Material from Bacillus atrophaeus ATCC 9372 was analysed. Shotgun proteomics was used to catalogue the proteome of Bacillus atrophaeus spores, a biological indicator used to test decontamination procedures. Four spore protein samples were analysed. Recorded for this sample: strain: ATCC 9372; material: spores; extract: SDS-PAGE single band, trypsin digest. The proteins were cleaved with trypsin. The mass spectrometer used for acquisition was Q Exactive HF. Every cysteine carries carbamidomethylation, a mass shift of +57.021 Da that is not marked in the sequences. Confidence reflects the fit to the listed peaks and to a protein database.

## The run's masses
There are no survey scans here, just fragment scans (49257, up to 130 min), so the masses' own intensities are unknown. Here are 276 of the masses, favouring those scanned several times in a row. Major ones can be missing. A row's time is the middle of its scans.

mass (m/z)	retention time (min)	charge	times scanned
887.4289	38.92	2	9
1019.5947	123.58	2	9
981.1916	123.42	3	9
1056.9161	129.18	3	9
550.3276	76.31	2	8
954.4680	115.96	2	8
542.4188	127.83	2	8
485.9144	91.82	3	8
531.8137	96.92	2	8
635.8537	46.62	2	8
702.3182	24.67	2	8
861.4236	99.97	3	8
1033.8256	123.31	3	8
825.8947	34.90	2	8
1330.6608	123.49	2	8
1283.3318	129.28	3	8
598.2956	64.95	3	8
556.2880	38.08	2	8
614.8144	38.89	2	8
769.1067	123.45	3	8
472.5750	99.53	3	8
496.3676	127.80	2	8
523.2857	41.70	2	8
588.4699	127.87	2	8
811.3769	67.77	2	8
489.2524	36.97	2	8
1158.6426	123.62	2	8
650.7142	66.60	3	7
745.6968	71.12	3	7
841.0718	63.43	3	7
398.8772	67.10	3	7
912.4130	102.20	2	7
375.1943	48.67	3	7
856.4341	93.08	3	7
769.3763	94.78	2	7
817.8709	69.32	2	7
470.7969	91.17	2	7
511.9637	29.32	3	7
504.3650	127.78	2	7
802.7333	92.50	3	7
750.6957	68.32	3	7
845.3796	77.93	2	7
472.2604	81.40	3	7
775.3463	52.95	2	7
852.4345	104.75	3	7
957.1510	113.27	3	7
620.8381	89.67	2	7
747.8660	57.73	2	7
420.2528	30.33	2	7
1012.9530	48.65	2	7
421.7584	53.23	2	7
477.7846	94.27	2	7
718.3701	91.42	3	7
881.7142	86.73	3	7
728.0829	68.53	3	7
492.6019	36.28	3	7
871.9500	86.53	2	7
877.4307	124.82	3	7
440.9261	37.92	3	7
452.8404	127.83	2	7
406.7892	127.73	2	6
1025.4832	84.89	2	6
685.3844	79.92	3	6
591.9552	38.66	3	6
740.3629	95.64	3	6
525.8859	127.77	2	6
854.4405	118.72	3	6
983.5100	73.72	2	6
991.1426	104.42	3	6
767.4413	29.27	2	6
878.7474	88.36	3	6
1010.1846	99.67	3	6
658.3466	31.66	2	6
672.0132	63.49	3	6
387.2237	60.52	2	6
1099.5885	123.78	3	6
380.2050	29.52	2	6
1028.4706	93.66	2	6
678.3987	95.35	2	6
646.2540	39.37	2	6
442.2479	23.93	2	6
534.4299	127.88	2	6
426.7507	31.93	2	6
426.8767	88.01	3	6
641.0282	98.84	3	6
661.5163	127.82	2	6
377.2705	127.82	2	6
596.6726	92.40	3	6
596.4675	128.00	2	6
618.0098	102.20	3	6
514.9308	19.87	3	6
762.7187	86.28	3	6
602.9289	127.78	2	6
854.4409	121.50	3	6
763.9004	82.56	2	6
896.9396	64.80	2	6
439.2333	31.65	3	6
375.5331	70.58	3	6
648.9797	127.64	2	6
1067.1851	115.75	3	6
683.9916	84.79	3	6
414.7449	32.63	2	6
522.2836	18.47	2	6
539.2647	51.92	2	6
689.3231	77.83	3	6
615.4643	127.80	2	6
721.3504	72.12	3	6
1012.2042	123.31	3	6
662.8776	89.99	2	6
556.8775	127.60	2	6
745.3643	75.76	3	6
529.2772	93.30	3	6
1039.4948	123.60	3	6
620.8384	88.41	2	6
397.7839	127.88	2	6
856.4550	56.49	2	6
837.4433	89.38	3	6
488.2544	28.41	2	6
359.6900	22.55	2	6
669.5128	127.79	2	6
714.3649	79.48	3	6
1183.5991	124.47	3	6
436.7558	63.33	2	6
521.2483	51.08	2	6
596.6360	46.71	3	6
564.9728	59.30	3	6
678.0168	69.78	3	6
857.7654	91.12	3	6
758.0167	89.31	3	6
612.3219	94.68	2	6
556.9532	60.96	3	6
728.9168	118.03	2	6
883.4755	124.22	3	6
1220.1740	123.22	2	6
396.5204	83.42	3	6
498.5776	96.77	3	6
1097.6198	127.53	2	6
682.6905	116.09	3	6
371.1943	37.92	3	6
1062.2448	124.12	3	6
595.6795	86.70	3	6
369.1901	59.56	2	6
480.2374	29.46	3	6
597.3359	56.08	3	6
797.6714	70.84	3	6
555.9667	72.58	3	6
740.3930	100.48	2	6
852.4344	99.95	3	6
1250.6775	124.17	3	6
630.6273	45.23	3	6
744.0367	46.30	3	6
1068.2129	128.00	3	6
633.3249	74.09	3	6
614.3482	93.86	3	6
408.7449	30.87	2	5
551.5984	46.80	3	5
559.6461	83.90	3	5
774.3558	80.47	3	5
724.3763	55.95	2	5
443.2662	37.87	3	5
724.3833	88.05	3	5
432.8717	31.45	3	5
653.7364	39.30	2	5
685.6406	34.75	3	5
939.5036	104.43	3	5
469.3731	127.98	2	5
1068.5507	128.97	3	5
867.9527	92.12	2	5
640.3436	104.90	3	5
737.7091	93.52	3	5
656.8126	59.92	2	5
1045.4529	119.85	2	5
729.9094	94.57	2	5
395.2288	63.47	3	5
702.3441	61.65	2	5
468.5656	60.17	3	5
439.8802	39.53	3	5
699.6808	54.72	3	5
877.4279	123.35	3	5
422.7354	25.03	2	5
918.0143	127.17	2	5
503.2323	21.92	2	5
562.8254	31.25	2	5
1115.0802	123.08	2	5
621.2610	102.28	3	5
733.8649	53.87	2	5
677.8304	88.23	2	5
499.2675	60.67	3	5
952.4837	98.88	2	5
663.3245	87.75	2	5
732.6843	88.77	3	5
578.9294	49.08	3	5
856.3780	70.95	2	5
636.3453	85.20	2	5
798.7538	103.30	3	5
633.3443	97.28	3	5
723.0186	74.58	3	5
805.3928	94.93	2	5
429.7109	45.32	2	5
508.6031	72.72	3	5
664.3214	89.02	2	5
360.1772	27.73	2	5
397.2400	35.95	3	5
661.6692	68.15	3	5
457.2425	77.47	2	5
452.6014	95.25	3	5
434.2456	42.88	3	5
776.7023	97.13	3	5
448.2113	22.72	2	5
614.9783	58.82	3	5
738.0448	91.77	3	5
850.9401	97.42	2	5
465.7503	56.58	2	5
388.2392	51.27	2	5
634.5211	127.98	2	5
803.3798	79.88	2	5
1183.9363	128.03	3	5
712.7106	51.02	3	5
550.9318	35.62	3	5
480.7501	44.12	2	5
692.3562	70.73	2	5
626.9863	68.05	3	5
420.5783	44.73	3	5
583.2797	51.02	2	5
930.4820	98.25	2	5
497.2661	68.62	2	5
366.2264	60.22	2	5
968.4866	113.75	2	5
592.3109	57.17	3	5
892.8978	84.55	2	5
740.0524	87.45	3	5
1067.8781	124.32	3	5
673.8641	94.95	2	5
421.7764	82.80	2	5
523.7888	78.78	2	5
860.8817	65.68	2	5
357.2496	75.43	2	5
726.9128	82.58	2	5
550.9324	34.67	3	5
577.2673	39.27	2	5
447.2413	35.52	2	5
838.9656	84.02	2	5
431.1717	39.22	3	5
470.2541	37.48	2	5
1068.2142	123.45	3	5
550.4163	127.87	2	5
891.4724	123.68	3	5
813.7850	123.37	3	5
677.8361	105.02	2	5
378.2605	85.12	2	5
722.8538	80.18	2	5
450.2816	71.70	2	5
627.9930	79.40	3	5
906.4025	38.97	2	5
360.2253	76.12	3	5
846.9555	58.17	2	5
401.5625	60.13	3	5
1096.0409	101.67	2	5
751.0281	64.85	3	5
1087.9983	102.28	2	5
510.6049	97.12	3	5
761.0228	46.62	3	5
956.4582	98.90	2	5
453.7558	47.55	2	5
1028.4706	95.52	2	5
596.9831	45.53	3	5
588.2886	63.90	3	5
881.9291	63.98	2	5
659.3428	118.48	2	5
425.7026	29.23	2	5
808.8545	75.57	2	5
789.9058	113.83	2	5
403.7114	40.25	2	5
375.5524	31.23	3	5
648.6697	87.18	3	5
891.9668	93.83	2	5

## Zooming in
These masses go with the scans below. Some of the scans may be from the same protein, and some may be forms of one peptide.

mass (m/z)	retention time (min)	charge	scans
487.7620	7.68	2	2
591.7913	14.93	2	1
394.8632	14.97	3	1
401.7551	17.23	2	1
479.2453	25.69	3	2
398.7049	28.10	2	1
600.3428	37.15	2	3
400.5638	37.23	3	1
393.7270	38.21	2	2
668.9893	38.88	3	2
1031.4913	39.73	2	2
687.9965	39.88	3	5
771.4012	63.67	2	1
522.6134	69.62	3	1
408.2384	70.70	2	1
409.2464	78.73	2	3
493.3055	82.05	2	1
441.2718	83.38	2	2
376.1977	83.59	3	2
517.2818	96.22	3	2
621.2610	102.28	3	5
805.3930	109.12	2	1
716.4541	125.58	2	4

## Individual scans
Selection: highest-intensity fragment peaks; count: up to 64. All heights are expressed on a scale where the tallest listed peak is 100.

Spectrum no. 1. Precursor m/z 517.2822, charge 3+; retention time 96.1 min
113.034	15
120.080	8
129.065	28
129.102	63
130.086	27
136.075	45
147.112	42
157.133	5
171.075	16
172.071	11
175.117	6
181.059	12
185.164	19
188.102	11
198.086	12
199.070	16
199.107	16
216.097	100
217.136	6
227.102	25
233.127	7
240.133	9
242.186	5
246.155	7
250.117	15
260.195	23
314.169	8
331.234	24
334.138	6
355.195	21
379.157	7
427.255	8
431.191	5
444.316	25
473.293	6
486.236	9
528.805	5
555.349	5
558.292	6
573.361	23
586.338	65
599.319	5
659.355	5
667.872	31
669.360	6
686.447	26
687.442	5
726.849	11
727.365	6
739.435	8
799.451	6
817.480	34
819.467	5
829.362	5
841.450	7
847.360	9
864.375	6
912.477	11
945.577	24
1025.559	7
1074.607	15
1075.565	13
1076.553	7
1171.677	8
Peaks accounted for:
147.11: y1 +K
260.20: y2 +I
331.23: y3 +A
444.32: y4 +L
573.36: y5 +E
686.45: y6 +L
817.48: y7 +M
945.58: y8 +K
473.29: y8^2
1074.61: y9 +E
1171.68: y10 +P
586.34: y10^2
667.87: y11^2 +Y
216.10: b2 +TN
379.16: b3 +Y
864.38: b7
129.10: y1-H2O
130.09: y1-NH3
242.19: y2-H2O
555.35: y5-H2O
528.81: y9-H2O^2
659.36: y11-NH3^2
198.09: b2-H2O
199.07: b2-NH3
847.36: b7-NH3
188.10: a2
199.11: int. PE-CO
227.10: int. PE
314.17: int. ELA
355.20: int. PEK
427.26: int. LELA
486.24: int. PEKM
599.32: int. PEKML
136.08: imm(Y)
Candidates, best first:
* TNYPEKMLELAIK (high)

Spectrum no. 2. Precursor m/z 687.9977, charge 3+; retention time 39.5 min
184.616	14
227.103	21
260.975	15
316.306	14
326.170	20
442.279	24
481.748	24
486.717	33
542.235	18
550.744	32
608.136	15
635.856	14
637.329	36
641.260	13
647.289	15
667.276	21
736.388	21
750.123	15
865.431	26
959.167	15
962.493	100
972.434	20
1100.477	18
Peaks accounted for:
637.33: y5
736.39: y6 +V
865.43: y7 +E
962.49: y8 +P
481.75: y8^2
972.43: b9
486.72: b9^2
1100.48: b10 +Q
550.74: b10^2
542.24: b10-NH3^2
227.10: int. PE
326.17: int. PEV
Candidates, best first:
* GSEHPHQAQQPEVYELRG (fairly high)

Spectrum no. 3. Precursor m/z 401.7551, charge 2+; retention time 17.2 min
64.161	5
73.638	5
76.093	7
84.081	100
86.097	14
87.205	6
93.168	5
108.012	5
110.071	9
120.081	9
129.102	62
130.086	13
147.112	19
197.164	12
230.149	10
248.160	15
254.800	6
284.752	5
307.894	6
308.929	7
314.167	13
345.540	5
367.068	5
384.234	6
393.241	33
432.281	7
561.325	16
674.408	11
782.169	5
Peaks accounted for:
147.11: y1 +K
248.16: y2 +T
432.28: y4 +AI
561.33: y5 +E
674.41: y6 +I
129.10: y1-H2O
130.09: y1-NH3
230.15: y2-H2O
393.24: precursor-NH3^2
84.08: imm(K-NH3)
86.10: imm(L/I)
Candidates, best first:
* KIEAITK (fairly high)

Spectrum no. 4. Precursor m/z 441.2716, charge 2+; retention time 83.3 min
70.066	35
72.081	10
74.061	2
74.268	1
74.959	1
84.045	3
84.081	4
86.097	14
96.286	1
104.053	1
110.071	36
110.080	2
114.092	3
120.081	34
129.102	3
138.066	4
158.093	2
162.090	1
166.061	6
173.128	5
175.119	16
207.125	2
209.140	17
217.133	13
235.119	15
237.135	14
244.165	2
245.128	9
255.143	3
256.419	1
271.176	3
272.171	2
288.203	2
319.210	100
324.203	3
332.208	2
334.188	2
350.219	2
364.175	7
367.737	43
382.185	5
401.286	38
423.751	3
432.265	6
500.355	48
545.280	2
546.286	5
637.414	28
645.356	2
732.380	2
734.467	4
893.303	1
Peaks accounted for: none
Candidates, best first: unknown

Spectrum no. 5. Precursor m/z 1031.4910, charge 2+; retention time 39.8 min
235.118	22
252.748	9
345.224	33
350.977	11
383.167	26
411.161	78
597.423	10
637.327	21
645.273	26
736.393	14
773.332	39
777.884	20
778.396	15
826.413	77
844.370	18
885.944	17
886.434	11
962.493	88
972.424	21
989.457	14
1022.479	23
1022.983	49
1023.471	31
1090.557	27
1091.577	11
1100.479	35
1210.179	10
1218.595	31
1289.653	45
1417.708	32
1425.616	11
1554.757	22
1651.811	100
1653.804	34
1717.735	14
Same neutral mass as scan 2, at another charge and at about the same time. Recurring here: that scan's b9, b10, y5, y6 and y8.
Peaks accounted for:
345.22: y3 +LRG
637.33: y5 +YE
736.39: y6 +V
962.49: y8 +PE
1090.56: y9 +Q
1218.60: y10 +Q
1289.65: y11 +A
1417.71: y12 +Q
1554.76: y13 +H
777.88: y13^2
1651.81: y14 +P
826.41: y14^2
411.16: b4
645.27: b6 +PH
773.33: b7 +Q
844.37: b8 +A
972.42: b9 +Q
1100.48: b10 +Q
1717.74: b15
885.94: y15-H2O^2
886.43: y15-NH3^2
383.17: a4
1022.48: precursor-H2O^2
1022.98: precursor-NH3^2
235.12: int. HP
Candidates, best first:
* GSEHPHQAQQPEVYELRG (high)

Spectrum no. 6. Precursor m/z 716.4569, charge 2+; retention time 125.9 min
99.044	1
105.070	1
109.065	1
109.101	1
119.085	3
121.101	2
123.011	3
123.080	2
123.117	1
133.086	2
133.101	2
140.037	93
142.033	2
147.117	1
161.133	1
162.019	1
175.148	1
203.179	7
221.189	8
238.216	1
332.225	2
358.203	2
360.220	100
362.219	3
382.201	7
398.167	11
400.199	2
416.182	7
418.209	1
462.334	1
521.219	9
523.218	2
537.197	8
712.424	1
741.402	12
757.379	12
Peaks accounted for: none
Candidates, best first: none found

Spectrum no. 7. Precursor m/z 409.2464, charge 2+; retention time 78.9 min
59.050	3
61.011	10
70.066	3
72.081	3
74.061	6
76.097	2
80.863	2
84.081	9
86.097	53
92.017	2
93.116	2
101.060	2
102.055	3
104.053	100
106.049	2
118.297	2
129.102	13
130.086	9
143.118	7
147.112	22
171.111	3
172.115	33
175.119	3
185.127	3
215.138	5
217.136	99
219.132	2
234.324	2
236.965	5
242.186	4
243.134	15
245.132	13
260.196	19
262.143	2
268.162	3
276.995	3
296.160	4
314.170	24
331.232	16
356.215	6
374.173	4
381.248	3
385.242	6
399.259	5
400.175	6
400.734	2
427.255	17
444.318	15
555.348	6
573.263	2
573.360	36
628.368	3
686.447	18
Compared with scan 1, this peptide measures about 732.35 Da lighter. Shared peaks include scan 1's y1, y2, y3, y4, y5 and y6.
Peaks accounted for:
147.11: y1 +K
260.20: y2 +I
331.23: y3 +A
444.32: y4 +L
573.36: y5 +E
686.45: y6 +L
245.13: b2 +ML
374.17: b3 +E
129.10: y1-H2O
130.09: y1-NH3
242.19: y2-H2O
555.35: y5-H2O
217.14: a2
400.73: precursor-NH3^2
185.13: int. LA
215.14: int. LE-CO
243.13: int. LE
296.16: int. ELA-H2O
314.17: int. ELA
356.22: int. LEL
427.26: int. LELA
84.08: imm(K-NH3)
86.10: imm(L/I)
102.06: imm(E)
104.05: imm(M)
Candidates, best first:
* MLELAIK (high)

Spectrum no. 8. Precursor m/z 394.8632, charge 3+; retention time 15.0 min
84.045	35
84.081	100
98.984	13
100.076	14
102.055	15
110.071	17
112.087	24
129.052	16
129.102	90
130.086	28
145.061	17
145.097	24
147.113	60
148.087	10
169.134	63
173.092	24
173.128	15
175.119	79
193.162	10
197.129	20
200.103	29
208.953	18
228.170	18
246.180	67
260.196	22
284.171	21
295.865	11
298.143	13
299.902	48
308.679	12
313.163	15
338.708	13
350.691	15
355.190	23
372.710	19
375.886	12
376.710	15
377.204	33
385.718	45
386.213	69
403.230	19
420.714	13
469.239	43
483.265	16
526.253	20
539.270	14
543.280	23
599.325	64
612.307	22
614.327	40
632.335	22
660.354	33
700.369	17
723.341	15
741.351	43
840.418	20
Peaks accounted for:
147.11: y1 +K
284.17: y2 +H
483.27: y4 +AQ
612.31: y5 +E
741.35: y6 +E
840.42: y7 +V
420.71: y7^2
469.24: y8^2 +P
313.16: y8^3
145.06: b2 +SG
129.10: y1-H2O
130.09: y1-NH3
298.14: y5-NH3^2
723.34: y6-H2O
539.27: y10-H2O^2
526.25: int. PVEEA
84.05: imm(E-H2O)
84.08: imm(K-NH3)
102.06: imm(E)
110.07: imm(H)
Candidates, best first:
* SGTPVEEAQHK (high)

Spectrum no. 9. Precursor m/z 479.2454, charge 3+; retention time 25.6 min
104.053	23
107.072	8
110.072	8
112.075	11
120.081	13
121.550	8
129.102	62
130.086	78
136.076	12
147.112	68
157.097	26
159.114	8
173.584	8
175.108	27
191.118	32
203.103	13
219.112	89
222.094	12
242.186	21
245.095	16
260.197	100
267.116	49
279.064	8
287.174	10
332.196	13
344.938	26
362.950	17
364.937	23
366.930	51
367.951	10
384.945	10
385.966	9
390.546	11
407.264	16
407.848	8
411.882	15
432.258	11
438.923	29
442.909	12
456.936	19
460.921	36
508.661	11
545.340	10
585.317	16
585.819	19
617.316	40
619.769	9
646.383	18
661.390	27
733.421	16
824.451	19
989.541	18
Peaks accounted for:
147.11: y1 +K
432.26: y3 +ER
545.34: y4 +I
646.38: y5 +T
733.42: y6 +S
989.54: y9 +ANA
617.32: y11^2 +PM(ox)
411.88: y11^3
203.10: b2 +TT
129.10: y1-H2O
130.09: y1-NH3
585.32: y11-CH4SO^2
175.11: a2
104.05: imm(M)
585.82: y11-CH4SO^2 isotope
Candidates, best first:
* TTPM(ox)ANASTIERK (high)

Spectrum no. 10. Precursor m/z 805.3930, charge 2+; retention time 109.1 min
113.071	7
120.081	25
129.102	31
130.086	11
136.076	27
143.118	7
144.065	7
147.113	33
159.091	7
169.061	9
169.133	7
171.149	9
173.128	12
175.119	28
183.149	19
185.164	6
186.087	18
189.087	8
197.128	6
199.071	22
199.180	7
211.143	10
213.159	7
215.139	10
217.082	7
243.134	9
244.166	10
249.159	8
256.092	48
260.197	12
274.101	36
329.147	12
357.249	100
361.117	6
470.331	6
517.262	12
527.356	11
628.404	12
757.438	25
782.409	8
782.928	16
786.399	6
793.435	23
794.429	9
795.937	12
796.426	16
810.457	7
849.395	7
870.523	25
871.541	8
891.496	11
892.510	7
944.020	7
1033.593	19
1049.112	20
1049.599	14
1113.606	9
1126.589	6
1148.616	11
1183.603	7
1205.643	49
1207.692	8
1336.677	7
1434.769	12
Peaks accounted for:
147.11: y1 +K
260.20: y2 +L
357.25: y3 +P
470.33: y4 +I
527.36: y5 +G
628.40: y6 +T
757.44: y7 +E
870.52: y8 +I
1033.59: y9 +Y
1148.62: y10 +D
1205.64: y11 +G
1336.68: y12 +M
217.08: b2 +DT
274.10: b3 +G
129.10: y1-H2O
130.09: y1-NH3
199.07: b2-H2O
256.09: b3-H2O
189.09: a2
183.15: int. IP-CO
211.14: int. IP
215.14: int. IE-CO
243.13: int. IE
361.12: int. GMGD
136.08: imm(Y)
Candidates, best first:
* DTGMGDYIETGIPLK (high)

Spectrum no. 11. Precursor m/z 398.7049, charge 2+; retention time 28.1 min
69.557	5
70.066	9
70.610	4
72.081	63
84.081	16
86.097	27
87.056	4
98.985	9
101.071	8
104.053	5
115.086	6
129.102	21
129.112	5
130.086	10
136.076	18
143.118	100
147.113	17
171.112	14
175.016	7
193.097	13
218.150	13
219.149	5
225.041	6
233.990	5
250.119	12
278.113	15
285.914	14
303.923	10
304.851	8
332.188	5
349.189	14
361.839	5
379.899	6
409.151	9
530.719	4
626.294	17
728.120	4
Peaks accounted for:
147.11: y1 +K
218.15: y2 +A
349.19: y3 +M
626.29: y5 +NY
171.11: b2 +AV
129.10: y1-H2O
130.09: y1-NH3
143.12: a2
250.12: int. NY-CO
278.11: int. NY
409.15: int. NYM
72.08: imm(V)
84.08: imm(K-NH3)
87.06: imm(N)
104.05: imm(M)
136.08: imm(Y)
Candidates, best first:
* AVNYMAK (high)

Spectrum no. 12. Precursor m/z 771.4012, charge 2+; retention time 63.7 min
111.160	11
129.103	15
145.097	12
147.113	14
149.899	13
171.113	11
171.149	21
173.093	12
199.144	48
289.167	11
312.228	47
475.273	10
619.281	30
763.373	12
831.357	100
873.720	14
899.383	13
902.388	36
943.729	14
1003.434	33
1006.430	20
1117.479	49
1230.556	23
Peaks accounted for:
289.17: y2 +NR
619.28: y5 +NSE
831.36: y7 +PD
902.39: y8 +A
1003.43: y9 +T
1117.48: y10 +N
1230.56: y11 +L
199.14: b2 +VV
312.23: b3 +L
171.15: a2
145.10: int. TA-CO
173.09: int. TA
Candidates, best first:
* VVLLNTAPDNSENR (high)

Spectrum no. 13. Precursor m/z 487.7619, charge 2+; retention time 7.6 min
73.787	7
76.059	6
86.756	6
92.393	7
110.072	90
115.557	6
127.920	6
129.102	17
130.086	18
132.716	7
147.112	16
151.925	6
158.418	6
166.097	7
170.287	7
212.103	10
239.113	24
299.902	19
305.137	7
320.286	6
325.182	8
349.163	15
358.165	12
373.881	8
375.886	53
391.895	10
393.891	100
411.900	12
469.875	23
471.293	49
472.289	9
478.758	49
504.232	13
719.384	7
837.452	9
Peaks accounted for:
147.11: y1 +K
471.29: y5
837.45: y8 +TQH
239.11: b2 +HT
504.23: b4 +QH
358.17: b7^2 +PGG
129.10: y1-H2O
130.09: y1-NH3
719.38: y7-NH3
349.16: b3-H2O
478.76: precursor-H2O^2
212.10: int. PGG
110.07: imm(H)
Candidates, best first:
* HTQHPGGLK (high)

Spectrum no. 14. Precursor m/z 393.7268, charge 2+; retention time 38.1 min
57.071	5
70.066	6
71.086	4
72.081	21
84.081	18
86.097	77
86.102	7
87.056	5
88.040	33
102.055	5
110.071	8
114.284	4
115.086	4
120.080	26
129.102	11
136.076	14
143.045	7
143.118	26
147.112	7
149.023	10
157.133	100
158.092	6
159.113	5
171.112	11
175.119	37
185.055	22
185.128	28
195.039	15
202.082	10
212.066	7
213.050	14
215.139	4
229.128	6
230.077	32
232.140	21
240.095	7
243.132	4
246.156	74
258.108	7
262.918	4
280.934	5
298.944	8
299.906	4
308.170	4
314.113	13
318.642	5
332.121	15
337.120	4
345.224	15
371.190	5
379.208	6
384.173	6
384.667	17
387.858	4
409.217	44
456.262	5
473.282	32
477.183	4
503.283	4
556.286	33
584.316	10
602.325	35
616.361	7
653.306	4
Peaks accounted for:
175.12: y1 +R
232.14: y2 +G
345.22: y3 +L
473.28: y4 +Q
602.33: y5 +E
185.13: b2 +AL
158.09: y1-NH3
584.32: y5-H2O
157.13: a2
371.19: int. LEQ
86.10: imm(L/I)
102.06: imm(E)
Candidates, best first:
* ALEQLGR (high)

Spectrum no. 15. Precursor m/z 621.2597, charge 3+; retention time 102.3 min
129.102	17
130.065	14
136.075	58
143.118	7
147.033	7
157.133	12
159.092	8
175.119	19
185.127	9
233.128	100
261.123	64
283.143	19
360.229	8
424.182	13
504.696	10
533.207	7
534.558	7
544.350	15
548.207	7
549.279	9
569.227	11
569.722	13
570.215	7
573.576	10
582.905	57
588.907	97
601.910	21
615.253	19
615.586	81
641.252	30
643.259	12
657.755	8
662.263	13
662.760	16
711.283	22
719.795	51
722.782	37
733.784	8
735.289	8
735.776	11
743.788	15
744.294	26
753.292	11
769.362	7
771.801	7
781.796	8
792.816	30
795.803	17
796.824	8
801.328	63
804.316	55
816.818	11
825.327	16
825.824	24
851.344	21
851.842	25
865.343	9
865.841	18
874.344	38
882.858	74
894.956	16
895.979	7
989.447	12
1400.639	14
Peaks accounted for: none
Candidates, best first: no reliable match

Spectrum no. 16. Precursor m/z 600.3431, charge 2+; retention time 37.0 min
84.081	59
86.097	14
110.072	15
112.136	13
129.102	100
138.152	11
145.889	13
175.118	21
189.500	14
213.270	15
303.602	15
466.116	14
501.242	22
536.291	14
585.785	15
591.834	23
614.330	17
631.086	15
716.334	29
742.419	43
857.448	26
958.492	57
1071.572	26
Peaks accounted for:
175.12: y1 +R
501.24: y3 +YY
614.33: y4 +I
742.42: y5 +K
857.45: y6 +D
958.49: y7 +T
1071.57: y8 +L
536.29: y8^2
591.83: precursor-NH3^2
84.08: imm(K-NH3)
86.10: imm(L/I)
Candidates, best first:
* KLTDKIYYR (high)

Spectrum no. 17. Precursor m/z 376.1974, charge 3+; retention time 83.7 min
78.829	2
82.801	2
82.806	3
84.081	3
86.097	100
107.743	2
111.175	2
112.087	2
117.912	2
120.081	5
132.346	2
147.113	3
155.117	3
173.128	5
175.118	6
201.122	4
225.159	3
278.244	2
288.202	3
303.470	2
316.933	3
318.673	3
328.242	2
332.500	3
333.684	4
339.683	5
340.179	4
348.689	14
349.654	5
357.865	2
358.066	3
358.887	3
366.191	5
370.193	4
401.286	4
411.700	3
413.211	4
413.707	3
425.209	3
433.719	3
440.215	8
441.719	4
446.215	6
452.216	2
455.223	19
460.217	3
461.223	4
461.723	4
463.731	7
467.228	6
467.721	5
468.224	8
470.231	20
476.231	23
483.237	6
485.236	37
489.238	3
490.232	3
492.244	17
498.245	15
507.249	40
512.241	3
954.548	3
Peaks accounted for:
175.12: y1 +R
288.20: y2 +L
401.29: y3 +I
413.21: y7^2
463.73: y8^2 +T
507.25: y9^2 +S
201.12: b2 +LS
455.22: y8-NH3^2
498.25: y9-H2O^2
173.13: a2
370.19: precursor-H2O^3
86.10: imm(L/I)
112.09: imm(R-NH3)
Candidates, best first:
* LSTEVASILR with a calcium ion in place of two protons (+37.947 Da) (unlocalised) (fairly high)

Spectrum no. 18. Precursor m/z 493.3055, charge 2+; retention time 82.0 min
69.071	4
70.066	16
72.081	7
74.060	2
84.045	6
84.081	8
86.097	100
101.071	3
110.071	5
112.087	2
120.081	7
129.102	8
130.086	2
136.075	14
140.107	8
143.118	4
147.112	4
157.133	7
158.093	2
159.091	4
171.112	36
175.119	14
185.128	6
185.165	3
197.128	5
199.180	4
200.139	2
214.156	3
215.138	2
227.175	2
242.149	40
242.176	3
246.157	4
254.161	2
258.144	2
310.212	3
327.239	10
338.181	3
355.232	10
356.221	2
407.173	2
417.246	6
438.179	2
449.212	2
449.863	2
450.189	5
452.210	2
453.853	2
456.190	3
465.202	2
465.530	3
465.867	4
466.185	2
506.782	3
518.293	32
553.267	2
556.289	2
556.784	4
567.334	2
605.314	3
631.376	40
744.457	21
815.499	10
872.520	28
Peaks accounted for:
175.12: y1 +R
417.25: y3 +IE
518.29: y4 +T
631.38: y5 +L
744.46: y6 +L
815.50: y7 +A
872.52: y8 +G
171.11: b2 +IG
242.15: b3 +A
355.23: b4 +L
158.09: y1-NH3
143.12: a2
214.16: a3
327.24: a4
157.13: int. AL-CO
185.13: int. AL
197.13: int. LT-H2O
199.18: int. LL-CO
215.14: int. LT
227.18: int. LL
74.06: imm(T)
84.05: imm(E-H2O)
86.10: imm(L/I)
112.09: imm(R-NH3)
Candidates, best first:
* IGALLTIER (high)

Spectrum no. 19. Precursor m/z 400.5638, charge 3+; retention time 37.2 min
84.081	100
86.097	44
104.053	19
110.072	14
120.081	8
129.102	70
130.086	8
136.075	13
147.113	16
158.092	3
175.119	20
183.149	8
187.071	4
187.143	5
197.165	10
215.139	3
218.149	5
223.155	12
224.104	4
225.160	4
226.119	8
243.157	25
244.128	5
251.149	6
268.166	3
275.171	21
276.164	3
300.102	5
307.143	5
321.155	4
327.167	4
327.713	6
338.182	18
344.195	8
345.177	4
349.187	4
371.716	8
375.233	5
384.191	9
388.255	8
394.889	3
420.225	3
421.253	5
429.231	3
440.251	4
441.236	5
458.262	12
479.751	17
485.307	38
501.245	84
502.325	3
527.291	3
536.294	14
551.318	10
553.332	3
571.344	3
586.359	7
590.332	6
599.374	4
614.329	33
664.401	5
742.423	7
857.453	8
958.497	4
Same neutral mass as scan 16, at another charge and at about the same time. The peaks in common include that scan's y1, y3, y4, y5, y6, y7 and y8^2.
Peaks accounted for:
175.12: y1 +R
338.18: y2 +Y
501.25: y3 +Y
614.33: y4 +I
742.42: y5 +K
371.72: y5^2
857.45: y6 +D
429.23: y6^2
958.50: y7 +T
479.75: y7^2
536.29: y8^2 +L
458.26: b4
586.36: b5 +K
158.09: y1-NH3
321.16: y2-NH3
420.23: y6-H2O^2
527.29: y8-H2O^2
225.16: b2-NH3
440.25: b4-H2O
441.24: b4-NH3
394.89: precursor-NH3^3
327.17: int. TDK-H2O
345.18: int. TDK
84.08: imm(K-NH3)
86.10: imm(L/I)
136.08: imm(Y)
Candidates, best first:
* KLTDKIYYR (high)

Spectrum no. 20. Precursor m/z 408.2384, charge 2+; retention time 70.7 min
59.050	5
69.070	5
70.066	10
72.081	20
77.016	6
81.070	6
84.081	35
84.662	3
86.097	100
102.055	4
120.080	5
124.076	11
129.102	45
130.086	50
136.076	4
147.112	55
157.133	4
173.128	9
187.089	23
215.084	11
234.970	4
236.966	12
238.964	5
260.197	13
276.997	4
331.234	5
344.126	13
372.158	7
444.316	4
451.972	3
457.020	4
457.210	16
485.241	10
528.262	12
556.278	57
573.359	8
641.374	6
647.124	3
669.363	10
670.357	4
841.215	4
Peaks accounted for:
147.11: y1 +K
260.20: y2 +I
331.23: y3 +A
444.32: y4 +L
372.16: b3 +M(ox)LE(-h2o)
485.24: b4 +L
556.28: b5 +A
669.36: b6 +I
129.10: y1-H2O
130.09: y1-NH3
84.08: imm(K-NH3)
86.10: imm(L/I)
Candidates, best first:
* M(ox)LE(-h2o)LAIK (low)

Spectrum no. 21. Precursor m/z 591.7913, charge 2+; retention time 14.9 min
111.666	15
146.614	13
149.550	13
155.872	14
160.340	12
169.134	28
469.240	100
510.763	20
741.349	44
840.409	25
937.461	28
Same neutral mass as scan 8, at another charge and at about the same time. Shared peaks include that scan's y6, y7 and y8^2.
Peaks accounted for:
741.35: y6
840.41: y7 +V
937.46: y8 +P
469.24: y8^2
510.76: y9-H2O^2
Candidates, best first:
* SGTPVEEAQHK (fairly high)

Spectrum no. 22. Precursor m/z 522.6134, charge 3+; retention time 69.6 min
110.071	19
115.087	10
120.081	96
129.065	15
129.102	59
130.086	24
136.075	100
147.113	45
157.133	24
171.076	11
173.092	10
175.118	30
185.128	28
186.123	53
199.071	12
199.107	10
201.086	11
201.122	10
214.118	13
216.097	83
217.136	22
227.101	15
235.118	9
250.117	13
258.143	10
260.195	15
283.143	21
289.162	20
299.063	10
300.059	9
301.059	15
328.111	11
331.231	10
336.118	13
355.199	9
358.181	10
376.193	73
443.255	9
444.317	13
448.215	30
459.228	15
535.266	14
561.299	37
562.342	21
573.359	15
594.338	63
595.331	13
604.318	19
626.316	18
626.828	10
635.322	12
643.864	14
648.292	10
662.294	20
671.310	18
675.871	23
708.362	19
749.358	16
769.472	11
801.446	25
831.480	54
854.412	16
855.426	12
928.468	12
Against scan 1, this peptide measures about 15.99 Da heavier. The peaks in common include that scan's b2, y1, y2, y3, y4 and y5. Moved by the same mass, divided by the ion's charge: scan 1's y10^2 to 594.34, y11^2 to 675.87.
Peaks accounted for:
147.11: y1 +K
260.20: y2 +I
331.23: y3 +A
444.32: y4 +L
573.36: y5 +E
594.34: y10^2
675.87: y11^2 +Y
216.10: b2 +TN
129.10: y1-H2O
130.09: y1-NH3
562.34: y10-CH4SO^2
199.07: b2-NH3
355.20: int. PEK
136.08: imm(Y)
Candidates, best first:
* TNYPEKM(ox)LELAIK (high)
Further peaks fit a co-eluting peptide: GDYFLTGDR/2 at m/z 522.24, with y1 175.12, b3 336.12, y4 448.22, y5 561.30, y6 708.36

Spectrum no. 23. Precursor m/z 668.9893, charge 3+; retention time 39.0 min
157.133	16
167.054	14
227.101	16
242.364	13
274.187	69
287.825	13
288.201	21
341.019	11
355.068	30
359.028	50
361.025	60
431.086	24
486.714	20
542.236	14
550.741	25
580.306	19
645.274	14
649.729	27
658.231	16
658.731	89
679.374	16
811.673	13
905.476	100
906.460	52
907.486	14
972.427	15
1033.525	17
Against scan 5, this peptide measures about 57.02 Da lighter. Shared peaks include scan 5's b6 and b9. Moved by the same mass: that scan's y3 to 288.20 (y2 here), y5 to 580.31 (y4 here), y6 to 679.37 (y5 here), y8 to 905.48 (y7 here), y9 to 1033.53 (y8 here).
Peaks accounted for:
288.20: y2 +LR
580.31: y4 +YE
679.37: y5 +V
905.48: y7 +PE
1033.53: y8 +Q
645.27: b6
972.43: b9 +QAQ
486.71: b9^2
550.74: b10^2 +Q
542.24: b10-NH3^2
Candidates, best first:
* GSEHPHQAQQPEVYELR (fairly high)

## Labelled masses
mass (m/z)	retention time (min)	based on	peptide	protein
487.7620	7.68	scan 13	HTQHPGGLK	rplM
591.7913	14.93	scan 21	SGTPVEEAQHK	dacA
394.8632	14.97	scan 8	SGTPVEEAQHK	dacA
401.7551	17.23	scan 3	KIEAITK	dacA
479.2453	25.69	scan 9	TTPM(ox)ANASTIERK	rplM
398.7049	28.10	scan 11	AVNYMAK	dacA
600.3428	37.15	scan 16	KLTDKIYYR	rplM
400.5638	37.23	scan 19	KLTDKIYYR	rplM
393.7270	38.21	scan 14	ALEQLGR	dacA
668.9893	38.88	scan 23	GSEHPHQAQQPEVYELR	rplM
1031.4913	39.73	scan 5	GSEHPHQAQQPEVYELRG	rplM
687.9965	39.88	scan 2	GSEHPHQAQQPEVYELRG	rplM
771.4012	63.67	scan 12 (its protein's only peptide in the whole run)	VVLLNTAPDNSENR	Hydrolase (A0ABM5M4D0) (rests on one peptide)
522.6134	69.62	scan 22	TNYPEKM(ox)LELAIK	rplM
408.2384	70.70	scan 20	M(ox)LE(-h2o)LAIK (only a guess)	rplM, if the peptide is right
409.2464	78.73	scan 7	MLELAIK	rplM
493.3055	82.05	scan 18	IGALLTIER	dacA
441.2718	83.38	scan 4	not assigned	-
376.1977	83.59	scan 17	LSTEVASILR with a calcium ion in place of two protons (+37.947 Da); the site is not settled	rplM
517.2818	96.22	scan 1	TNYPEKMLELAIK	rplM
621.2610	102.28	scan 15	not assigned	-
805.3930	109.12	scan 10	DTGMGDYIETGIPLK	dacA
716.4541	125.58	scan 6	not assigned	-

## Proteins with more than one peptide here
- Scans 1, 2, 5, 7, 9, 13, 16, 17, 19, 22 and 23: 8 peptides of Large ribosomal subunit protein uL13 (rplM, A0ABM5M3W6). These scans cover residues 3-15, 29-38, 69-86, 95-107 and 128-145 of its 145 residues. Scan 20 may belong here too.
- Scans 3, 8, 10, 11, 14, 18 and 21: 6 peptides of Diadenylate cyclase (dacA, A0ABN3ZLC7). These scans cover residues 88-94, 101-125 and 128-151 of its 273 residues.